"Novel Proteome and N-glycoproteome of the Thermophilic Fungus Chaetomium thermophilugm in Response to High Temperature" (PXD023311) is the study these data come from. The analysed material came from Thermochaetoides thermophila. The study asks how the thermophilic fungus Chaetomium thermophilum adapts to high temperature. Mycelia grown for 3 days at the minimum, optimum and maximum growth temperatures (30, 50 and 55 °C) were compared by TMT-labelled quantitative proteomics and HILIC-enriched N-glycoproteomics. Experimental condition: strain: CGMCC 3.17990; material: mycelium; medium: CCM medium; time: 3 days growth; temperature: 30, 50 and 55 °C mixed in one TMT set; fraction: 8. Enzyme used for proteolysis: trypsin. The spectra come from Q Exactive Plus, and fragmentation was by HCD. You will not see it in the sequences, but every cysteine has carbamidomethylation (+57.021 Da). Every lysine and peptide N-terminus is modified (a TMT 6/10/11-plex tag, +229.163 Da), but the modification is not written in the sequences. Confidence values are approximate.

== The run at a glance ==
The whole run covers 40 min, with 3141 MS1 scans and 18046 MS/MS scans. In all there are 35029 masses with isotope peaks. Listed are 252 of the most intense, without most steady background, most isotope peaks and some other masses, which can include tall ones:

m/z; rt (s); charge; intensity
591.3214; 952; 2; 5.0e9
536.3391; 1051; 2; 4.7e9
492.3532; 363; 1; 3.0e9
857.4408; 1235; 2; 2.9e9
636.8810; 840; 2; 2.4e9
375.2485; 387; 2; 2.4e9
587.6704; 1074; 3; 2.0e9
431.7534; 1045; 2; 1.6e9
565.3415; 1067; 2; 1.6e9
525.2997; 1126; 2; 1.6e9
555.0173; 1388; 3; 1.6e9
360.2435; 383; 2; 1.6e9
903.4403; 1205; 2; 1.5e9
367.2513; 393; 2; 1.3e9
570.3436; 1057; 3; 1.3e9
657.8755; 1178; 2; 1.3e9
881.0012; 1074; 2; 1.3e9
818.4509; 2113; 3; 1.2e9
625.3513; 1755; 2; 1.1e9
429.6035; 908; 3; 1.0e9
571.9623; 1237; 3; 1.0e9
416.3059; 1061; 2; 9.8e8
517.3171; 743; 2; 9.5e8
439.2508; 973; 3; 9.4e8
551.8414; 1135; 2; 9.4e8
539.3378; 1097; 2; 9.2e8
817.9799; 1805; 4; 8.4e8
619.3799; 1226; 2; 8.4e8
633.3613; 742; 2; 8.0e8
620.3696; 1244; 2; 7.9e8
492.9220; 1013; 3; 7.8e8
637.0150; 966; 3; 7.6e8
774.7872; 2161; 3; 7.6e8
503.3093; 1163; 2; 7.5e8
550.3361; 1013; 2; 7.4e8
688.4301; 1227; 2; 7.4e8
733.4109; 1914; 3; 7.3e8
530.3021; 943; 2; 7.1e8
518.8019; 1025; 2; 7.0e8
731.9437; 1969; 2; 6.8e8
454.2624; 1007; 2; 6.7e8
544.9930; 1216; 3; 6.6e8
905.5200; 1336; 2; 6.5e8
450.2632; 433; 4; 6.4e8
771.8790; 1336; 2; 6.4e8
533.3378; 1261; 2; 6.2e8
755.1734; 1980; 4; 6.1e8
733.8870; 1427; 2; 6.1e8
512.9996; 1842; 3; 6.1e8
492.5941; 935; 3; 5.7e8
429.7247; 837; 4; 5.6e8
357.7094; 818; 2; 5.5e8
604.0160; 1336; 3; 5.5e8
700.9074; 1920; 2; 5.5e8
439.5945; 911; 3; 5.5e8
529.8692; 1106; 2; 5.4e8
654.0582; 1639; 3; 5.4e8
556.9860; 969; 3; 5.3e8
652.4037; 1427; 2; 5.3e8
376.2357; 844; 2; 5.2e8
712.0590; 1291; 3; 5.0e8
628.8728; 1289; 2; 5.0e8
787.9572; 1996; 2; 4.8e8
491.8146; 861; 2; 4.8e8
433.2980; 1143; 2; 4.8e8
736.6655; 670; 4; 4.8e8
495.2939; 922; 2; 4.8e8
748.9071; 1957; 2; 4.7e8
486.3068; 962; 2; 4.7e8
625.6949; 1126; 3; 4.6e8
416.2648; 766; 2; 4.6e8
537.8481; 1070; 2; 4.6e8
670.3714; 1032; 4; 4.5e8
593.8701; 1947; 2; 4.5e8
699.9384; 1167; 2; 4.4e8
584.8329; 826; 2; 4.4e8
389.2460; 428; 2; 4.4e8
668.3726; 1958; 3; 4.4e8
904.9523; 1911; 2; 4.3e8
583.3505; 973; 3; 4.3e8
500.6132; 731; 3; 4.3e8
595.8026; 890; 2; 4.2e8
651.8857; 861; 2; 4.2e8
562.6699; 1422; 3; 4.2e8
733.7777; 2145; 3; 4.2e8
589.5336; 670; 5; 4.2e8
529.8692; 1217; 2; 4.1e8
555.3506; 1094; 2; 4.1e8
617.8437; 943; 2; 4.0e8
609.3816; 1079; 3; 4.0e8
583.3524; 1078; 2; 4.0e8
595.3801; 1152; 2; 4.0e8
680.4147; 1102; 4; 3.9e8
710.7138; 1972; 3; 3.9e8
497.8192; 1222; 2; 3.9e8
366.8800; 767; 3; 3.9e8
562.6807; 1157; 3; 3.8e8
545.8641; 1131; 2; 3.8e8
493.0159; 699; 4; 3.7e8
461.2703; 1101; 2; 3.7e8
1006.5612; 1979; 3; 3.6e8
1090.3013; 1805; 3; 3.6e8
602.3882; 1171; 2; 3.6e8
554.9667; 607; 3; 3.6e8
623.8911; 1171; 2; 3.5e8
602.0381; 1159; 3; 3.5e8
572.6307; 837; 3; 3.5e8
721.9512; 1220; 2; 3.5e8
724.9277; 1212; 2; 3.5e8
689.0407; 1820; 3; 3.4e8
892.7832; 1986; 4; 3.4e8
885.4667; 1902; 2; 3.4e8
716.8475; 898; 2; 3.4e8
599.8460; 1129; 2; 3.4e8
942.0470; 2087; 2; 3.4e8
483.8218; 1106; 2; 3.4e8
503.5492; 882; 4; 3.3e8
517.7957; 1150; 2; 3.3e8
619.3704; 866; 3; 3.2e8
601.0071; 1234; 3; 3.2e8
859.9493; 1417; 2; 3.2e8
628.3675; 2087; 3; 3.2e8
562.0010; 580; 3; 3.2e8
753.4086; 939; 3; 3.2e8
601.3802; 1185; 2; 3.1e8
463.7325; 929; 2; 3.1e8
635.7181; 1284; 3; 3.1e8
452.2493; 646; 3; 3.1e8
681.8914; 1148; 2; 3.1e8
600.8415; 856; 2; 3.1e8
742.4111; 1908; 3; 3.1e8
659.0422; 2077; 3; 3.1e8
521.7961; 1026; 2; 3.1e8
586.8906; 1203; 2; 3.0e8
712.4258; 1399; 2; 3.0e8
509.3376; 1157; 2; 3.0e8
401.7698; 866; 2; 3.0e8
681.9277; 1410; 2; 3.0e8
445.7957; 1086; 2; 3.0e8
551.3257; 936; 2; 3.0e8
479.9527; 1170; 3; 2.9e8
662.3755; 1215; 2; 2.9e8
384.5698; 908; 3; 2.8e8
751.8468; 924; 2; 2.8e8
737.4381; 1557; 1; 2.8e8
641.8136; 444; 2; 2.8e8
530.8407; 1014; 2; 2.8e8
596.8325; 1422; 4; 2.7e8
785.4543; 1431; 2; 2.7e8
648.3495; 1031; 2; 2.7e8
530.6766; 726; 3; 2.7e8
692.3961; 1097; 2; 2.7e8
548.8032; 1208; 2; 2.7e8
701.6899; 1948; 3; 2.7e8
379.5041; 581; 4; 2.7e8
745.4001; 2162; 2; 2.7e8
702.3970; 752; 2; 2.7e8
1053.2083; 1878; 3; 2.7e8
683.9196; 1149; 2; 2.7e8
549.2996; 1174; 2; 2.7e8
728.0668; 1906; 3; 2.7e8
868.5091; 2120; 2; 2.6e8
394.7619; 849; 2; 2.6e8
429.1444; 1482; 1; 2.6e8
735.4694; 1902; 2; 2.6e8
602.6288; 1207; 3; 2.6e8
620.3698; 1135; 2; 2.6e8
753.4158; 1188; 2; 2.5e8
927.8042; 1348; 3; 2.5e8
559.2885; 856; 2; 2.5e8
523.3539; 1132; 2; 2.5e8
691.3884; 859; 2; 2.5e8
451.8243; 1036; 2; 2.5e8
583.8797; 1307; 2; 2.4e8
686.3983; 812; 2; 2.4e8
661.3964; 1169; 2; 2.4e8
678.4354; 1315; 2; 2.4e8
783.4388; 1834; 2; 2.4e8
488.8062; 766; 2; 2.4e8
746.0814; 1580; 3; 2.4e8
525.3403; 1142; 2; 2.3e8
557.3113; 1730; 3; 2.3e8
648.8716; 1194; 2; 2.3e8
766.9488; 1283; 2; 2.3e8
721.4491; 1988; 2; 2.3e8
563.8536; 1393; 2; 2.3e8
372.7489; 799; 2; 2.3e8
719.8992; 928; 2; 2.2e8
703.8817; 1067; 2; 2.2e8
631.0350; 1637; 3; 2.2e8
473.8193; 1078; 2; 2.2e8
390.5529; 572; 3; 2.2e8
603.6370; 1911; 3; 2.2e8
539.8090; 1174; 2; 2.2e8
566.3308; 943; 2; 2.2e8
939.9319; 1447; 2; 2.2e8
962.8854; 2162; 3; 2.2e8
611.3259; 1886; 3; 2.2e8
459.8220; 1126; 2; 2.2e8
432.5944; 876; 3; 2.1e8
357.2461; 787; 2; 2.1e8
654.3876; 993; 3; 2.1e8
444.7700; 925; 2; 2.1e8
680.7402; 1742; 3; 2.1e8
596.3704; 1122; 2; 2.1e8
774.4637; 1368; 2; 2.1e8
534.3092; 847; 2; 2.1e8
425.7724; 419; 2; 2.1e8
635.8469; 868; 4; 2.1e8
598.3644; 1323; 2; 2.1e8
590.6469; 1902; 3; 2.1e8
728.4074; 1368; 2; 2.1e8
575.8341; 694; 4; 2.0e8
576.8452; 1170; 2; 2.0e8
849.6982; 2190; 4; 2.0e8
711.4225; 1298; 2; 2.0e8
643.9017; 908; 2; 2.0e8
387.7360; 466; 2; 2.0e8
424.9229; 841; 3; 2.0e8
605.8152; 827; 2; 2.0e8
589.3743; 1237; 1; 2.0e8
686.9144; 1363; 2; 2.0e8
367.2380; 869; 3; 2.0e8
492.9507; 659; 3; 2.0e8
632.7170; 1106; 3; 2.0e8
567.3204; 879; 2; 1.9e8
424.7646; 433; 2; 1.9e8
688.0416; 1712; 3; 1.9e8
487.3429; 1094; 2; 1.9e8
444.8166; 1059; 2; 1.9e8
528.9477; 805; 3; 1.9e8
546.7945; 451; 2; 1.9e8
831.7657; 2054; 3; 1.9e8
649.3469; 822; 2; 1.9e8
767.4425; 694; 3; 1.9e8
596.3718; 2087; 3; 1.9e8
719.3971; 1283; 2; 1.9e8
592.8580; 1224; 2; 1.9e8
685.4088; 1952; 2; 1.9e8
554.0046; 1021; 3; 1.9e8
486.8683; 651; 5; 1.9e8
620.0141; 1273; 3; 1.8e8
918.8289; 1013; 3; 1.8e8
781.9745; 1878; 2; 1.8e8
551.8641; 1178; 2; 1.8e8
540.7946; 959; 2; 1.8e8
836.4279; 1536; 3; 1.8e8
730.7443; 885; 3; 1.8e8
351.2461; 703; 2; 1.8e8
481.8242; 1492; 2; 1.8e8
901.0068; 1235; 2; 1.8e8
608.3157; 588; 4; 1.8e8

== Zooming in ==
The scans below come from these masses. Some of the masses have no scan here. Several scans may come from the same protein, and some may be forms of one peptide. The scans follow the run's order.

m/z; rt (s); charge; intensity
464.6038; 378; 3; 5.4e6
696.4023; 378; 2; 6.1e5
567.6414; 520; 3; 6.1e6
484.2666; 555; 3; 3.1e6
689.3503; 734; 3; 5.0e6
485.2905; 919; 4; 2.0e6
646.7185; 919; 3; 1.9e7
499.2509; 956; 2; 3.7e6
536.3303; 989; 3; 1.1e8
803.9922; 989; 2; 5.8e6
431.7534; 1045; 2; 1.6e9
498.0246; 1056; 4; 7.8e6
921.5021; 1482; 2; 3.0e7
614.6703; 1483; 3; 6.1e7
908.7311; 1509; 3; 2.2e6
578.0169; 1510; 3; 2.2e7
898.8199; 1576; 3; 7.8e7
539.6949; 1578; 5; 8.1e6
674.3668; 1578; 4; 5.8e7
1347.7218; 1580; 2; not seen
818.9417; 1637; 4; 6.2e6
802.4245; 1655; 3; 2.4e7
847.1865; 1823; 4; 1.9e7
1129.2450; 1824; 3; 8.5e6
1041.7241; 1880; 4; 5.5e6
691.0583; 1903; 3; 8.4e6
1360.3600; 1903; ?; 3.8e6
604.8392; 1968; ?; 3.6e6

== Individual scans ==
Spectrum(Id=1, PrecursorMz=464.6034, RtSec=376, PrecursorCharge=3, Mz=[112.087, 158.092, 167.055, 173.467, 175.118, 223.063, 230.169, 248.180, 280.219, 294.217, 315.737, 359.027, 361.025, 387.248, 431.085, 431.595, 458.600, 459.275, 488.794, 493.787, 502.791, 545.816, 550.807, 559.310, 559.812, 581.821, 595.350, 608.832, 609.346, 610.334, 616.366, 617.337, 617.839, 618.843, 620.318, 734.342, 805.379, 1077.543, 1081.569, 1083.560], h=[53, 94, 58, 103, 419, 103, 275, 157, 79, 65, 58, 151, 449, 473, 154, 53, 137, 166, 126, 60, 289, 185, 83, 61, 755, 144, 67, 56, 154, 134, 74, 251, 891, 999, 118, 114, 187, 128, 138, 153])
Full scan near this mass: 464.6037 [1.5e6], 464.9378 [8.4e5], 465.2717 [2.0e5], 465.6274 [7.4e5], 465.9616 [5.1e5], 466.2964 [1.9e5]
Ion assignments: R-NH3 immonium at 112.087 | y1-NH3 at 158.092 | y1 at 175.118 | intact tag at 230.169 | b1^2 at 294.217 | b3^2 at 387.248 | prec-H2O^3 at 458.600 | b5^2 at 459.275 | b6-H2O^2 at 493.787 | b6^2 at 502.791 | b7-H2O^2 at 550.807 | b7^2 at 559.812 | b8^2 at 609.346 | y7 at 734.342 | y8 at 805.379
Candidate: KADGSSNVR (99%)
Protein: glutamine--fructose-6-phosphate transaminase (isomerizing) (CTHT_0003740, G0RZP9, Chaetomium thermophilum)

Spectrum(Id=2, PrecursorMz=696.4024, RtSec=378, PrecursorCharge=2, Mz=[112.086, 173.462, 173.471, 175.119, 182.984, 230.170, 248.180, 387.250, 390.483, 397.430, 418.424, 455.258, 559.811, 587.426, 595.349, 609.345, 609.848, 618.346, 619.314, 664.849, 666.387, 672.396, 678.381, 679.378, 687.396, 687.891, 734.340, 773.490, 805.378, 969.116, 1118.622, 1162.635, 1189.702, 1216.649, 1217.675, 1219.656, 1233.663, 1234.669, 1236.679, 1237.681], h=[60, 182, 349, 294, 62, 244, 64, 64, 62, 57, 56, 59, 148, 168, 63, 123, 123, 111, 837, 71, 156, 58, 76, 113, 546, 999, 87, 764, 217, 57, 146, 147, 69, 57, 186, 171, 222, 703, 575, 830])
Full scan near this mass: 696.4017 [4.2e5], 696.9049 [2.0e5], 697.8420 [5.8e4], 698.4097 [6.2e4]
The same neutral mass as scan 1, at another charge and at about the same time. Shared peaks include that scan's b7^2, b8^2, y1, y7 and y8.
Ion assignments: R-NH3 immonium at 112.086 | y1 at 175.119 | intact tag at 230.170 | b7^2 at 559.811 | b1 at 587.426 | b8^2 at 609.345 | b8^2 iso1 at 609.848 | y6 at 619.314 | prec-H2O^2 at 687.396 | prec-NH3^2 at 687.891 | y7 at 734.340 | b3 at 773.490 | y8 at 805.378 | b7 at 1118.622 | b8 at 1217.675
Candidate: KADGSSNVR (95%)
Protein: glutamine--fructose-6-phosphate transaminase (isomerizing) (CTHT_0003740, G0RZP9, Chaetomium thermophilum)

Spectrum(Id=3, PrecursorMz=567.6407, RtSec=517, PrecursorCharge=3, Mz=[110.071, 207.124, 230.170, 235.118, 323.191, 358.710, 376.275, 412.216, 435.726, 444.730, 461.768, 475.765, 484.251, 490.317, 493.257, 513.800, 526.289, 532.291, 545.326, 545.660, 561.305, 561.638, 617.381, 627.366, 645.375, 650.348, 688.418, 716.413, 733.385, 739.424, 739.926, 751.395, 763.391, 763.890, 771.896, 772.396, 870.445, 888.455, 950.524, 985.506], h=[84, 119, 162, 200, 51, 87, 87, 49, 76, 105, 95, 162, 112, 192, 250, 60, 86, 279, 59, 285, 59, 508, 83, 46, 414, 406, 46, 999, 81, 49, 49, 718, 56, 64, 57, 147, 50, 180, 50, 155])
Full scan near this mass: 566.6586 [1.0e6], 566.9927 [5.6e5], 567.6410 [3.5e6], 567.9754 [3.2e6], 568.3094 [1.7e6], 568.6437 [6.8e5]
Ion assignments: H immonium at 110.071 | PH-CO internal at 207.124 | intact tag at 230.170 | PH internal at 235.118 | y1 at 376.275 | y5-H2O^2 at 435.726 | y5^2 at 444.730 | b7^2 at 475.765 | y6-H2O^2 at 484.251 | y2 at 490.317 | y6^2 at 493.257 | b8^2 at 526.289 | b3 at 532.291 | prec-H2O^3 at 561.638 | a4 at 617.381 | b4-H2O at 627.366 | b4 at 645.375 | y3 at 650.348 | a5 at 688.418 | b5 at 716.413 | y4-H2O at 733.385 | y4 at 751.395 | y5-H2O at 870.445 | y5 at 888.455 | b7 at 950.524 | y6 at 985.506
Candidate: SQSIAPHTCNK (99%)
Protein: Glucanase (CTHT_0045780, G0S9G3, Chaetomium thermophilum)

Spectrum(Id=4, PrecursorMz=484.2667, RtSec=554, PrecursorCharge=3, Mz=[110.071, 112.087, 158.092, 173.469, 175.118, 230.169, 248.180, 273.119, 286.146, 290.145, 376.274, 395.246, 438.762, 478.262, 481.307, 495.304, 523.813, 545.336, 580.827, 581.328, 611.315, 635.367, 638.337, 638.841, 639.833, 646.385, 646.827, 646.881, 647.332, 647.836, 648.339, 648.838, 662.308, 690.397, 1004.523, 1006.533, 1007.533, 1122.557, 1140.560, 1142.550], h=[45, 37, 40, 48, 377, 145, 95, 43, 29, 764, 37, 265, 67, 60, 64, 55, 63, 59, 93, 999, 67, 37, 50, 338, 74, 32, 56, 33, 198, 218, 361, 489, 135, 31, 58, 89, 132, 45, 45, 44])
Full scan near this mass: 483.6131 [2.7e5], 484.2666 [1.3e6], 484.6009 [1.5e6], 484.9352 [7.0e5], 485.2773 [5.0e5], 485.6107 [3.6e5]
Ion assignments: R-NH3 immonium at 112.087 | y1-NH3 at 158.092 | y1 at 175.118 | intact tag at 230.169 | y2-NH3 at 273.119 | y2 at 290.145 | b3^2 at 395.246 | b4^2 at 438.762 | prec-H2O^3 at 478.262 | b5^2 at 495.304 | b6^2 at 523.813 | b7^2 at 581.328 | b8^2 at 638.841 | y6 at 662.308
Candidate: SKDSLGDDR (99%)
Protein: Ribosomal RNA-processing protein 1 (CTHT_0031510, G0S4M2, Chaetomium thermophilum)

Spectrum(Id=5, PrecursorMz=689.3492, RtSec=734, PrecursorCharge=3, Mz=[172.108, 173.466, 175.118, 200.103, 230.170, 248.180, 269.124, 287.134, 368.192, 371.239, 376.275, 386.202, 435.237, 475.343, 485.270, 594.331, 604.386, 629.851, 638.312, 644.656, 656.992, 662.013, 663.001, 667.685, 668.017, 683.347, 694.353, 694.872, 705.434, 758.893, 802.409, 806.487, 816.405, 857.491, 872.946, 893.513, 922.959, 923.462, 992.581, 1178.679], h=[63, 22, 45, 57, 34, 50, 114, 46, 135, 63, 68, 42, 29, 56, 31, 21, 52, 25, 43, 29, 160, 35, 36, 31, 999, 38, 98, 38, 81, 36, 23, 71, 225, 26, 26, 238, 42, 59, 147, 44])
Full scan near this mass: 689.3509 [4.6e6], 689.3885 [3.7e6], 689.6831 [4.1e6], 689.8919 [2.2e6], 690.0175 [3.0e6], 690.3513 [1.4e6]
Ion assignments: y1 at 175.118 | intact tag at 230.170 | y3-CH4SO at 371.239 | y3 at 435.237 | b10^2 at 594.331 | b11^2 at 629.851 | prec-CH4SO^3 at 668.017 | prec-H2O^3 at 683.347 | b13^2 at 758.893 | b14^2 at 816.405 | b15^2 at 872.946
Candidate: AIRPSATSSSAEEDLM[Oxidation]R (90%)
Protein: Small ribosomal subunit protein uS11m (CTHT_0056440, G0SC97, Chaetomium thermophilum)

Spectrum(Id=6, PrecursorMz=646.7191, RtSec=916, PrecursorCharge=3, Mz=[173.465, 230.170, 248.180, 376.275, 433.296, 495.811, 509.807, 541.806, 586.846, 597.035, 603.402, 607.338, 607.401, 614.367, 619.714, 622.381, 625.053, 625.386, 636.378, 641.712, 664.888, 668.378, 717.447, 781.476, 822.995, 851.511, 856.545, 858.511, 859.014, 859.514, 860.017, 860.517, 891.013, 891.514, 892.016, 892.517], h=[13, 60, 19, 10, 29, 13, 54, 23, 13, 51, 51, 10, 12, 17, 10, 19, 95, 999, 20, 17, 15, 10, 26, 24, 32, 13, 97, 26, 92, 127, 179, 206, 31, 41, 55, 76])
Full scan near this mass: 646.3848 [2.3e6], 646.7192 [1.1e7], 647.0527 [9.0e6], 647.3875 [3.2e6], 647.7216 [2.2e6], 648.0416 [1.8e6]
Ion assignments: intact tag at 230.170 | y1 at 376.275 | y2 at 433.296 | b5^2 at 541.806 | y4 at 603.402 | y8^2 at 607.401 | prec-CH4SO^3 at 625.386 | b8^2 at 668.378 | y10^2 at 717.447 | y11^2 at 781.476 | y7 at 856.545
Candidate: M[Oxidation]QGYKPGVGIGK (90%)
Protein: Metallo-beta-lactamase domain-containing protein (CTHT_0049470, G0SBA0, Chaetomium thermophilum)

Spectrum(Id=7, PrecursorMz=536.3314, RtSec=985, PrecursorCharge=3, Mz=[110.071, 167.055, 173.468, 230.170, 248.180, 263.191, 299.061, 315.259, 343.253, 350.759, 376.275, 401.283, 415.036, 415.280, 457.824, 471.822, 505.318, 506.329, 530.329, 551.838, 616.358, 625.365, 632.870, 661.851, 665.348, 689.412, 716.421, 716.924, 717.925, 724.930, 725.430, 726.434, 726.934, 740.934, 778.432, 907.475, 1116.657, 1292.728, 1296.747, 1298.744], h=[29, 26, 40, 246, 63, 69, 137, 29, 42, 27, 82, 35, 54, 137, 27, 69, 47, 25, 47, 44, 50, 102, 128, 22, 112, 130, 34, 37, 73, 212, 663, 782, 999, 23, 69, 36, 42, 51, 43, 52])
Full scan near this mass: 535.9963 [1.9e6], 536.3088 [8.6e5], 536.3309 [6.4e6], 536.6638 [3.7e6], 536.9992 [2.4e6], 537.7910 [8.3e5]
Ion assignments: intact tag at 230.170 | a1 at 315.259 | b1 at 343.253 | b2^2 at 350.759 | y1 at 376.275 | b3^2 at 415.280 | b4^2 at 471.822 | y2 at 505.318 | prec-H2O^3 at 530.329 | b5^2 at 551.838 | b6^2 at 616.358 | y6^2 at 632.870 | y3 at 665.348 | y4 at 778.432 | y5 at 907.475
Candidate: IKELCEK (99%)
Protein: glutamine--fructose-6-phosphate transaminase (isomerizing) (CTHT_0003740, G0RZP9, Chaetomium thermophilum)

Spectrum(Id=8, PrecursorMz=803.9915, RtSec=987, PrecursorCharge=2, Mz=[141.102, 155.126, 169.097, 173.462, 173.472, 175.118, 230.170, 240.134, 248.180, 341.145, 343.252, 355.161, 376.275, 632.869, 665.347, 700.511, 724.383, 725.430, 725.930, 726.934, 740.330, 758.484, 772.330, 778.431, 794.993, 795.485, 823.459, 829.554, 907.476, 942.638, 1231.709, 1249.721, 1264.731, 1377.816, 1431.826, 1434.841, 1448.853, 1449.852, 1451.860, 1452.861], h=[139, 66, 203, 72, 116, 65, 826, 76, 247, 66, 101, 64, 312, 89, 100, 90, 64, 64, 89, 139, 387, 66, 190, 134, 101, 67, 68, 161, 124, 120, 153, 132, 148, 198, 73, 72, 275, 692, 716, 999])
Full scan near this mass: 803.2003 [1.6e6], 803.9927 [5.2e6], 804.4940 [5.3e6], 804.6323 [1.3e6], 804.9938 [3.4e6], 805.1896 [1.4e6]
Same neutral mass as scan 7, at another charge and at about the same time. The peaks in common include that scan's b1, y1, y3, y4, y5 and y6^2.
Ion assignments: intact tag at 230.170 | b1 at 343.252 | y1 at 376.275 | y6^2 at 632.869 | y3 at 665.347 | b2 at 700.511 | y4 at 778.431 | prec-H2O^2 at 794.993 | prec-NH3^2 at 795.485 | b3 at 829.554 | y5 at 907.476 | b4 at 942.638 | b6 at 1231.709 | y6 at 1264.731
Candidate: IKELCEK (99%)
Protein: glutamine--fructose-6-phosphate transaminase (isomerizing) (CTHT_0003740, G0RZP9, Chaetomium thermophilum)

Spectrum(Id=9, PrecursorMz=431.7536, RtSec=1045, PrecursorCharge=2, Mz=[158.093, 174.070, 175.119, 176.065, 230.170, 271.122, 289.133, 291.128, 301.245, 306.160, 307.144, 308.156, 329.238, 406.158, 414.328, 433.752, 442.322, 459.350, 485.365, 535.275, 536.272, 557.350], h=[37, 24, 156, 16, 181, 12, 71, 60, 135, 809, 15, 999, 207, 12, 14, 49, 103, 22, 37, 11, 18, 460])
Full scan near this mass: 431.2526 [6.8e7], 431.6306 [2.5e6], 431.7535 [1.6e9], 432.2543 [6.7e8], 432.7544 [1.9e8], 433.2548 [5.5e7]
Ion assignments: no ion series assigned
Candidate: unassigned

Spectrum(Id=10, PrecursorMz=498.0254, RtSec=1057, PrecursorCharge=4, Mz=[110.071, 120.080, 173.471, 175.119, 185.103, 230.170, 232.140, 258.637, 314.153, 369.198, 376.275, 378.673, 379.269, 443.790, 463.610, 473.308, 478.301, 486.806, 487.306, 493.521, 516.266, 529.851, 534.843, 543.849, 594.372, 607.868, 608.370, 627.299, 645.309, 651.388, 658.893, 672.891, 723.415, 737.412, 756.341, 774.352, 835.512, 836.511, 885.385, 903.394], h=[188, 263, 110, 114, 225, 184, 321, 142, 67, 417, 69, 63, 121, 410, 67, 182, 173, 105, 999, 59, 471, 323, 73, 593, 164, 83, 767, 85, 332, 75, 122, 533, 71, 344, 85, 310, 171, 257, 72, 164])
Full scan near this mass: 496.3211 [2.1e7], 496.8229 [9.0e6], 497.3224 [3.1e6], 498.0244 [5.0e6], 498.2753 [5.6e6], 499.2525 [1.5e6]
Ion assignments: H immonium at 110.071 | F immonium at 120.080 | y1 at 175.119 | y3^2 at 185.103 | intact tag at 230.170 | y2 at 232.140 | y4^2 at 258.637 | y5-H2O^2 at 314.153 | y3 at 369.198 | y6-H2O^2 at 378.673 | b3^2 at 379.269 | b4^2 at 443.790 | b5-H2O^2 at 478.301 | b5^2 at 487.306 | prec-H2O^4 at 493.521 | y4 at 516.266 | b6-H2O^2 at 534.843 | b6^2 at 543.849 | b7^2 at 608.370 | y5-H2O at 627.299 | y5 at 645.309 | b8^2 at 672.891 | b9^2 at 737.412 | y6-H2O at 756.341 | y6 at 774.352 | y7-H2O at 885.385 | y7 at 903.394
Candidate: VKAESLEEEFHGR (99%)
Protein: Sidoreflexin (CTHT_0022300, G0S425, Chaetomium thermophilum)

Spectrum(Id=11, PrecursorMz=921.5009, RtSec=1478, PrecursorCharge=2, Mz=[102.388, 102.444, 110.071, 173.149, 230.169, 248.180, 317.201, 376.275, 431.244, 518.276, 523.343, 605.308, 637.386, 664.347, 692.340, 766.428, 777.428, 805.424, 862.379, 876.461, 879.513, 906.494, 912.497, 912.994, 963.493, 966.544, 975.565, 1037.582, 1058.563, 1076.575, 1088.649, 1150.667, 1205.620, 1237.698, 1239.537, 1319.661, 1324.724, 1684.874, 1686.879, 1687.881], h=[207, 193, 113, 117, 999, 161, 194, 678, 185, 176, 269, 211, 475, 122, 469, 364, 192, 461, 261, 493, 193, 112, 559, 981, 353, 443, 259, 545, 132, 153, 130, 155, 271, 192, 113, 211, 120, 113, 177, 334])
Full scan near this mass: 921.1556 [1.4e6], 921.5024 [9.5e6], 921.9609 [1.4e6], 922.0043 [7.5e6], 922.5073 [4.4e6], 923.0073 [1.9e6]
Ion assignments: intact tag at 230.169 | b1 at 317.201 | y1 at 376.275 | b2 at 431.244 | b3 at 518.276 | y2 at 523.343 | b4 at 605.308 | y3 at 637.386 | a5 at 664.347 | b5 at 692.340 | y4 at 766.428 | a6 at 777.428 | b6 at 805.424 | b7 at 876.461 | y5 at 879.513 | prec-H2O^2 at 912.497 | prec-NH3^2 at 912.994 | b8 at 963.493 | y6 at 966.544 | y7 at 1037.582 | b9-H2O at 1058.563 | b9 at 1076.575 | y8 at 1150.667 | b10 at 1205.620 | y9 at 1237.698 | b11 at 1319.661 | y10 at 1324.724
Candidate: SNSSSIASLENFK (99%)
Protein: Hyaluronan/mRNA-binding protein domain-containing protein (CTHT_0063180, G0SEB7, Chaetomium thermophilum)

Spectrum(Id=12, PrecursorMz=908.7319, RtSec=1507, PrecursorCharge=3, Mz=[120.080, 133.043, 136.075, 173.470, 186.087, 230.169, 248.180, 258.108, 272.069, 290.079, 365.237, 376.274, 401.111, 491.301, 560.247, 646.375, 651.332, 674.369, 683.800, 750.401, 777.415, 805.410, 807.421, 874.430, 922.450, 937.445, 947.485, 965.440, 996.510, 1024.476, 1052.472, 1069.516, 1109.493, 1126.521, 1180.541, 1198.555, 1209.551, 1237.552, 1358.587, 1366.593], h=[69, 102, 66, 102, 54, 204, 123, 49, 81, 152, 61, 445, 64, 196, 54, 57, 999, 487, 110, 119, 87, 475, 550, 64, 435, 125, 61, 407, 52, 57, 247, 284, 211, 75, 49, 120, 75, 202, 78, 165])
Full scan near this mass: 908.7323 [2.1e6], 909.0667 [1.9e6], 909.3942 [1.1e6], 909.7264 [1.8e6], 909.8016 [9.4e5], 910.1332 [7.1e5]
Ion assignments: F immonium at 120.080 | C(cam) immonium at 133.043 | Y immonium at 136.075 | GQ internal at 186.087 | intact tag at 230.169 | QE internal at 258.108 | EC-H2O internal at 272.069 | EC internal at 290.079 | y1 at 376.274 | y2 at 491.301 | a4 at 646.375 | y3 at 651.332 | b4 at 674.369 | y4 at 750.401 | a5 at 777.415 | b5 at 805.410 | y5 at 807.421 | y6 at 922.450 | a6 at 937.445 | b6 at 965.440 | a7 at 1024.476 | b7 at 1052.472 | y7 at 1069.516 | b8 at 1109.493 | y8-H2O at 1180.541 | y8 at 1198.555 | a9 at 1209.551 | b9 at 1237.552 | y9 at 1358.587 | b10 at 1366.593
Candidate: Q[Ammonia-loss]GLYMCSGQECEFDGVCDK (70%)
Protein: Glucanase (CTHT_0045780, G0S9G3, Chaetomium thermophilum), if the peptide is right

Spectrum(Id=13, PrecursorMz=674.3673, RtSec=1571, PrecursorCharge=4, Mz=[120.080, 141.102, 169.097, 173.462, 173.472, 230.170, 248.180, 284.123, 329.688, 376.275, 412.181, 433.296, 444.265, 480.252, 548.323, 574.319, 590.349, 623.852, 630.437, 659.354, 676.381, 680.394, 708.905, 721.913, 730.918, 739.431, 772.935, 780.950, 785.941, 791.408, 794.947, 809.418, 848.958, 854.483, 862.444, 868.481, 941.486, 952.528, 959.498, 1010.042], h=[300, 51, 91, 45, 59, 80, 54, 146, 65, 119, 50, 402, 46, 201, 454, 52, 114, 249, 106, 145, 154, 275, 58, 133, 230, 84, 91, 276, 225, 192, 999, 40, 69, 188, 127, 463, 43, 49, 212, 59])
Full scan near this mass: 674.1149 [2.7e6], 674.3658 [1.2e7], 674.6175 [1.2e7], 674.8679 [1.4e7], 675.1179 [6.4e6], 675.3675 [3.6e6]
Ion assignments: F immonium at 120.080 | PA-CO internal at 141.102 | PA internal at 169.097 | intact tag at 230.170 | PAD internal at 284.123 | y1 at 376.275 | PADQ internal at 412.181 | y2 at 433.296 | b2 at 444.265 | y7^2 at 480.252 | y3 at 548.323 | b8^2 at 574.319 | b9^2 at 623.852 | y4-NH3 at 659.354 | y4 at 676.381 | b10^2 at 680.394 | b11-H2O^2 at 721.913 | b11^2 at 730.918 | b12-H2O^2 at 785.941 | y5 at 791.408 | b12^2 at 794.947 | y6 at 862.444 | b13^2 at 868.481 | y7-H2O at 941.486 | b15^2 at 952.528 | y7 at 959.498 | b16^2 at 1010.042
Candidate: VDTTRPFTVITQFPADQN[Deamidated]GK (99%)
Protein: Glucanase (CTHT_0045780, G0S9G3, Chaetomium thermophilum)

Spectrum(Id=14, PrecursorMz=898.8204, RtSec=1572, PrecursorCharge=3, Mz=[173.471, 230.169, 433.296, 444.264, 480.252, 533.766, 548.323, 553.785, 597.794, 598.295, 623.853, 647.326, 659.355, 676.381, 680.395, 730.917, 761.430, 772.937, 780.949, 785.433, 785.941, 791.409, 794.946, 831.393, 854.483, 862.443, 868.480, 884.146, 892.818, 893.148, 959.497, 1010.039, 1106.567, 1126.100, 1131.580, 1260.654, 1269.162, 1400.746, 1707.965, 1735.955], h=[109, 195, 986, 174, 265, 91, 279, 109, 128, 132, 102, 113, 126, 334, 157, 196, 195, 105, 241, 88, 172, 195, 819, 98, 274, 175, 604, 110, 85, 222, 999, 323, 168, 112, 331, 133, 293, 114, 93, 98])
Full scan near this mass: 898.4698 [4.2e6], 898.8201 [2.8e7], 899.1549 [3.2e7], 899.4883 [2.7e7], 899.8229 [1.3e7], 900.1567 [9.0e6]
The same neutral mass as scan 13, in a different charge state and at about the same time. Shared peaks include scan 13's b16^2, y2, y3, y4, y5, y6, y7 and y7^2.
Ion assignments: intact tag at 230.169 | y2 at 433.296 | b2 at 444.264 | y7^2 at 480.252 | y3 at 548.323 | y8^2 at 553.785 | b9^2 at 623.853 | y4-NH3 at 659.355 | y4 at 676.381 | b10^2 at 680.395 | b11^2 at 730.917 | b5-NH3 at 785.433 | b12-H2O^2 at 785.941 | y5 at 791.409 | b12^2 at 794.946 | y6 at 862.443 | b13^2 at 868.480 | prec-H2O^3 at 892.818 | prec-NH3^3 at 893.148 | y7 at 959.497 | b16^2 at 1010.039 | y8 at 1106.567 | y18^2 at 1126.100 | b18^2 at 1131.580 | a13 at 1707.965 | b13 at 1735.955
Candidate: VDTTRPFTVITQFPADQN[Deamidated]GK (99%)
Protein: Glucanase (CTHT_0045780, G0S9G3, Chaetomium thermophilum)

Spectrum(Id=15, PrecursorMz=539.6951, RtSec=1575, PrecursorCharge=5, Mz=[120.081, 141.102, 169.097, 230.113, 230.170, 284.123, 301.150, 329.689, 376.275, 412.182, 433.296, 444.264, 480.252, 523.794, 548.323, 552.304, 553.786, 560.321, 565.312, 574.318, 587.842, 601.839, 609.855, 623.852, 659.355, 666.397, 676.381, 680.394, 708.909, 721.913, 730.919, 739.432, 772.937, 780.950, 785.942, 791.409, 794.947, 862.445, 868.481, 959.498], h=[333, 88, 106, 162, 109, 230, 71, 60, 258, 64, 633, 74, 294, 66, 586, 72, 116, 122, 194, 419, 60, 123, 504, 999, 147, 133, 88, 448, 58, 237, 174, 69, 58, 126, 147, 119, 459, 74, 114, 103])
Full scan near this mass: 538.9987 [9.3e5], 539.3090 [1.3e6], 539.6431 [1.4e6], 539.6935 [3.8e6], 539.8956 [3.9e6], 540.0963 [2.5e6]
Same neutral mass as scan 14, at another charge and at about the same time. Recurring here: scan 14's y2, y3, y4, y5, y6, y7, y7^2 and y8^2.
Ion assignments: F immonium at 120.081 | PA-CO internal at 141.102 | PA internal at 169.097 | TQ internal at 230.113 | intact tag at 230.170 | PAD internal at 284.123 | y1 at 376.275 | PADQ internal at 412.182 | y2 at 433.296 | b2 at 444.264 | y7^2 at 480.252 | b7^2 at 523.794 | y3 at 548.323 | y8^2 at 553.786 | b8-H2O^2 at 565.312 | b8^2 at 574.318 | b9^2 at 623.852 | y4-NH3 at 659.355 | y4 at 676.381 | b10^2 at 680.394 | b11-H2O^2 at 721.913 | b11^2 at 730.919 | b12-H2O^2 at 785.942 | y5 at 791.409 | b12^2 at 794.947 | y6 at 862.445 | b13^2 at 868.481 | y7 at 959.498
Candidate: VDTTRPFTVITQFPADQN[Deamidated]GK (99%)
Protein: Glucanase (CTHT_0045780, G0S9G3, Chaetomium thermophilum)

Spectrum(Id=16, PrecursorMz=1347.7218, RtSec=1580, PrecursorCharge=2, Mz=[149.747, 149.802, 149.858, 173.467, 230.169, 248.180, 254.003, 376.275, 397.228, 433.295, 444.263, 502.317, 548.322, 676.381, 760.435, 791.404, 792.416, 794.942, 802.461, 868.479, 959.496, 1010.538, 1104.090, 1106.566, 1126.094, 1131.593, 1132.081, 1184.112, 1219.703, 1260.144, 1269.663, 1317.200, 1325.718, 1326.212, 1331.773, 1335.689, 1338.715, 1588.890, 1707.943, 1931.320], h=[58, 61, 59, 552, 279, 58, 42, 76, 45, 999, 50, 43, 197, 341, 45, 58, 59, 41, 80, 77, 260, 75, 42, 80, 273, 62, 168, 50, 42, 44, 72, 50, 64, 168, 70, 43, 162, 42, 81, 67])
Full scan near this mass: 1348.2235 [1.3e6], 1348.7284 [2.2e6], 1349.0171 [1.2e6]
The same neutral mass as scan 15, in a different charge state and at about the same time. Shared peaks include scan 15's b12^2, b13^2, y1, y2, y3, y4, y5 and y7.
Ion assignments: intact tag at 230.169 | y1 at 376.275 | y2 at 433.295 | b2 at 444.263 | y3 at 548.322 | y4 at 676.381 | y5 at 791.404 | b12^2 at 794.942 | b5 at 802.461 | b13^2 at 868.479 | y7 at 959.496 | y8 at 1106.566 | y18^2 at 1126.094 | b18^2 at 1131.593 | prec-H2O^2 at 1338.715 | b12 at 1588.890
Candidate: VDTTRPFTVITQFPADQN[Deamidated]GK (99%)
Protein: Glucanase (CTHT_0045780, G0S9G3, Chaetomium thermophilum)

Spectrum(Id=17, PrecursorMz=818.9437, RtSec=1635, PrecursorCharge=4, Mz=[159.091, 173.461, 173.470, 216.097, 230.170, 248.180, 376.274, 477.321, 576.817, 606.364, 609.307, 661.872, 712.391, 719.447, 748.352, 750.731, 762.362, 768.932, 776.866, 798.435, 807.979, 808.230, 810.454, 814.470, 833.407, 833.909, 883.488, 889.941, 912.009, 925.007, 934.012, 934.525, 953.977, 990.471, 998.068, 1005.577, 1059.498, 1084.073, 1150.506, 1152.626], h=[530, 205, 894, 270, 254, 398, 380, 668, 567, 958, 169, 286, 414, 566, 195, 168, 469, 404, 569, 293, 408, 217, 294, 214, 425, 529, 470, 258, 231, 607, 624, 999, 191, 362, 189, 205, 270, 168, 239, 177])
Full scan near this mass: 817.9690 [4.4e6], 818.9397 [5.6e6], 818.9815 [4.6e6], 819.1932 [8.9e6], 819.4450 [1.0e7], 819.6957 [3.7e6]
Ion assignments: no ion series assigned
Candidate: unassigned

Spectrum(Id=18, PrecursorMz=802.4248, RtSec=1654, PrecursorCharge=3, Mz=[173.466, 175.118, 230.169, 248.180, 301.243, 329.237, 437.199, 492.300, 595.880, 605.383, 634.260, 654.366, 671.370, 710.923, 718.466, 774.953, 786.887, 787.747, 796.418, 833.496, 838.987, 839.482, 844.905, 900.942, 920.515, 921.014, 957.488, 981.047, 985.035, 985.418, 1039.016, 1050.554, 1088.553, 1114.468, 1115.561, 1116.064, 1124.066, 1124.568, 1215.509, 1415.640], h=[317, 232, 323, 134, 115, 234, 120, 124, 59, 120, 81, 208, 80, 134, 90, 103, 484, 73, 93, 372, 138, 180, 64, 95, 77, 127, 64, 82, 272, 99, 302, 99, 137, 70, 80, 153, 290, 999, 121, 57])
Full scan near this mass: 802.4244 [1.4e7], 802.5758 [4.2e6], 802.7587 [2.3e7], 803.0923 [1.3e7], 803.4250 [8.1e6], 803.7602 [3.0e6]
Ion assignments: y1 at 175.118 | intact tag at 230.169 | a1 at 301.243 | b1 at 329.237 | y3 at 437.199 | b2 at 492.300 | b6^2 at 595.880 | b3 at 605.383 | b8^2 at 710.923 | b4 at 718.466 | b9^2 at 774.953 | y10^2 at 786.887 | prec-H2O^3 at 796.418 | b5 at 833.496 | b10^2 at 838.987 | b10^2 iso1 at 839.482 | y12^2 at 900.942 | b11^2 at 920.515 | b11^2 iso1 at 921.014 | y13^2 at 957.488 | b12^2 at 985.035 | y7 at 985.418 | y14^2 at 1039.016 | b13^2 at 1050.554 | y8 at 1114.468 | y9 at 1215.509
Candidate: VYLLDKTEQQYEMMR (99%)
Protein: Glucanase (CTHT_0045780, G0S9G3, Chaetomium thermophilum)

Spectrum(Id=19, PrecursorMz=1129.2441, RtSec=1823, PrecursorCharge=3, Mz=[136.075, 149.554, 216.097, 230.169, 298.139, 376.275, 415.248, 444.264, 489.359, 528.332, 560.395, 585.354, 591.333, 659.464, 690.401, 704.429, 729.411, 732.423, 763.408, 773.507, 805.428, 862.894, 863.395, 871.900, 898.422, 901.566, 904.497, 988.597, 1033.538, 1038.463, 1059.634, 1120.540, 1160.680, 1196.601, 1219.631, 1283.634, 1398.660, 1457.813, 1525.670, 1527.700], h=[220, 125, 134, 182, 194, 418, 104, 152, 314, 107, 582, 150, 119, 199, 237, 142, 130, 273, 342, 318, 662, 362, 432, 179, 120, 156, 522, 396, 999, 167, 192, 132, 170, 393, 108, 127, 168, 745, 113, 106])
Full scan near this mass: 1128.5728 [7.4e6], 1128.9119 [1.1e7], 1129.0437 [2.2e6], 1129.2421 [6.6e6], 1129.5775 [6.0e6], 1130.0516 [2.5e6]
Ion assignments: Y immonium at 136.075 | NT internal at 216.097 | intact tag at 230.169 | PAE internal at 298.139 | y1 at 376.275 | b2 at 444.264 | y2 at 489.359 | y3 at 560.395 | b3 at 591.333 | y4 at 659.464 | b4 at 690.401 | y12^2 at 729.411 | y5 at 773.507 | b5 at 805.428 | y6 at 901.566 | b6 at 904.497 | y7 at 988.597 | b7 at 1033.538 | y8 at 1059.634 | y9 at 1160.680 | b8 at 1196.601 | b9 at 1283.634 | b10 at 1398.660 | y12 at 1457.813 | b11 at 1527.700
Candidate: VDFVDVEYSDENTALPAETASQNVALK isolated at M+2 (98%)
Protein: glutamine--fructose-6-phosphate transaminase (isomerizing) (CTHT_0003740, G0RZP9, Chaetomium thermophilum)

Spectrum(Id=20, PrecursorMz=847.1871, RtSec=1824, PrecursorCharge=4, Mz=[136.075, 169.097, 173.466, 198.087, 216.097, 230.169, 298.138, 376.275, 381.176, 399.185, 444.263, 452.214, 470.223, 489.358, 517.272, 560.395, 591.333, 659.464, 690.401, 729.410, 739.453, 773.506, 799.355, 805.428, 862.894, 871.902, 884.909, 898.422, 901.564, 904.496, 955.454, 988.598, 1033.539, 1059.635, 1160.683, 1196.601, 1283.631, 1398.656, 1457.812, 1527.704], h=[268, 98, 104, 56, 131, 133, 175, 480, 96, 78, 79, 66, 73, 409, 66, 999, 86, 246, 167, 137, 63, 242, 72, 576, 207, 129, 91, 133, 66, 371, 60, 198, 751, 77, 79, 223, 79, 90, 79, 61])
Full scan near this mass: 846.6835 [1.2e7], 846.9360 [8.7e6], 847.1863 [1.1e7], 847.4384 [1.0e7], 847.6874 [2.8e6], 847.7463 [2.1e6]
Ion assignments: Y immonium at 136.075 | PA internal at 169.097 | NT-H2O internal at 198.087 | NT internal at 216.097 | intact tag at 230.169 | PAE internal at 298.138 | y1 at 376.275 | PAET internal at 399.185 | b2 at 444.263 | PAETA internal at 470.223 | y2 at 489.358 | y3 at 560.395 | b3 at 591.333 | y4 at 659.464 | b4 at 690.401 | y12^2 at 729.410 | y5 at 773.506 | b5 at 805.428 | y6 at 901.564 | b6 at 904.496 | y7 at 988.598 | b7 at 1033.539 | y8 at 1059.635 | y9 at 1160.683 | b8 at 1196.601 | b9 at 1283.631 | b10 at 1398.656 | y12 at 1457.812 | b11 at 1527.704
Candidate: VDFVDVEYSDENTALPAETASQNVALK isolated at M+2 (99%)
Protein: glutamine--fructose-6-phosphate transaminase (isomerizing) (CTHT_0003740, G0RZP9, Chaetomium thermophilum)

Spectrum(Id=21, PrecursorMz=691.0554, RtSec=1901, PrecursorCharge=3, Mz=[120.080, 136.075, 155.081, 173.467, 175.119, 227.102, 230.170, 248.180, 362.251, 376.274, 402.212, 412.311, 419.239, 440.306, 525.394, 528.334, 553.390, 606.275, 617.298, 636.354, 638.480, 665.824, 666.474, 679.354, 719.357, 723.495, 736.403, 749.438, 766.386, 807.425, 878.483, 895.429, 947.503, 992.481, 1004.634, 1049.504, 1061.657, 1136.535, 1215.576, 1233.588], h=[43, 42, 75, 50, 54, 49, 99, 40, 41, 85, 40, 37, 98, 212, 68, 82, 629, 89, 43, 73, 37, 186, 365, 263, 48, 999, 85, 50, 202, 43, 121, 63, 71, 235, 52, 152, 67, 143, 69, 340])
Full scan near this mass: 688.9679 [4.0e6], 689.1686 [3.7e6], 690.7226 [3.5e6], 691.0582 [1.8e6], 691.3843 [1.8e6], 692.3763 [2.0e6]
Ion assignments: no ion series assigned
Candidate: unknown

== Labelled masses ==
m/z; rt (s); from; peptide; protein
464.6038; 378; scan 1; KADGSSNVR; glutamine--fructose-6-phosphate transaminase (isomerizing) (G0RZP9)
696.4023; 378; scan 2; KADGSSNVR; glutamine--fructose-6-phosphate transaminase (isomerizing) (G0RZP9)
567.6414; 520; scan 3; SQSIAPHTCNK; Glucanase (G0S9G3)
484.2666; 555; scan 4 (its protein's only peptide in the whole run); SKDSLGDDR; Ribosomal RNA-processing protein 1 (G0S4M2) (rests on one peptide)
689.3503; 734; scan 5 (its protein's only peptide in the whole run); AIRPSATSSSAEEDLM[Oxidation]R; Small ribosomal subunit protein uS11m (G0SC97) (rests on one peptide)
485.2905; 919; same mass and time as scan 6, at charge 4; M[Oxidation]QGYKPGVGIGK; Metallo-beta-lactamase domain-containing protein (G0SBA0)
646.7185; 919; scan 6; M[Oxidation]QGYKPGVGIGK; Metallo-beta-lactamase domain-containing protein (G0SBA0)
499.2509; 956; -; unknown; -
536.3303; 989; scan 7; IKELCEK; glutamine--fructose-6-phosphate transaminase (isomerizing) (G0RZP9)
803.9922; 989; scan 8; IKELCEK; glutamine--fructose-6-phosphate transaminase (isomerizing) (G0RZP9)
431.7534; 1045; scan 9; unknown; -
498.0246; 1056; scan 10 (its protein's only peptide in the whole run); VKAESLEEEFHGR; Sidoreflexin (G0S425) (rests on one peptide)
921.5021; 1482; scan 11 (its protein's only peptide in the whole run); SNSSSIASLENFK; Hyaluronan/mRNA-binding protein domain-containing protein (G0SEB7) (rests on one peptide)
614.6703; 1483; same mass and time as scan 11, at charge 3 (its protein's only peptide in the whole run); SNSSSIASLENFK; Hyaluronan/mRNA-binding protein domain-containing protein (G0SEB7) (rests on one peptide)
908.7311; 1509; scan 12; Q[Ammonia-loss]GLYMCSGQECEFDGVCDK (uncertain); Glucanase (G0S9G3), if the peptide is right
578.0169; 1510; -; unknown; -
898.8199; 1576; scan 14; VDTTRPFTVITQFPADQN[Deamidated]GK; Glucanase (G0S9G3)
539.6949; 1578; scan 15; VDTTRPFTVITQFPADQN[Deamidated]GK; Glucanase (G0S9G3)
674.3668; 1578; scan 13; VDTTRPFTVITQFPADQN[Deamidated]GK; Glucanase (G0S9G3)
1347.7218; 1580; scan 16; VDTTRPFTVITQFPADQN[Deamidated]GK; Glucanase (G0S9G3)
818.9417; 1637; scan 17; unknown; -
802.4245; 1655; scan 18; VYLLDKTEQQYEMMR; Glucanase (G0S9G3)
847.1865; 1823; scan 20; VDFVDVEYSDENTALPAETASQNVALK isolated at M+2; glutamine--fructose-6-phosphate transaminase (isomerizing) (G0RZP9)
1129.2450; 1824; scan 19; VDFVDVEYSDENTALPAETASQNVALK isolated at M+2; glutamine--fructose-6-phosphate transaminase (isomerizing) (G0RZP9)
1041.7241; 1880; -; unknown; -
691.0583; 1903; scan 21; unknown; -
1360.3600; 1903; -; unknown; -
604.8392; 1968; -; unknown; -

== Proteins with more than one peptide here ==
- Scans 1, 2, 7, 8, 19 and 20: 3 peptides of glutamine--fructose-6-phosphate transaminase (isomerizing) (CTHT_0003740, G0RZP9, Chaetomium thermophilum). These scans cover residues 258-284, 366-374 and 597-603 of its 752 residues.
- Scans 3, 13, 14, 15, 16 and 18: 3 peptides of Glucanase (CTHT_0045780, G0S9G3, Chaetomium thermophilum). These scans cover residues 123-137, 221-231 and 274-293 of its 425 residues. Scan 12 may belong here too.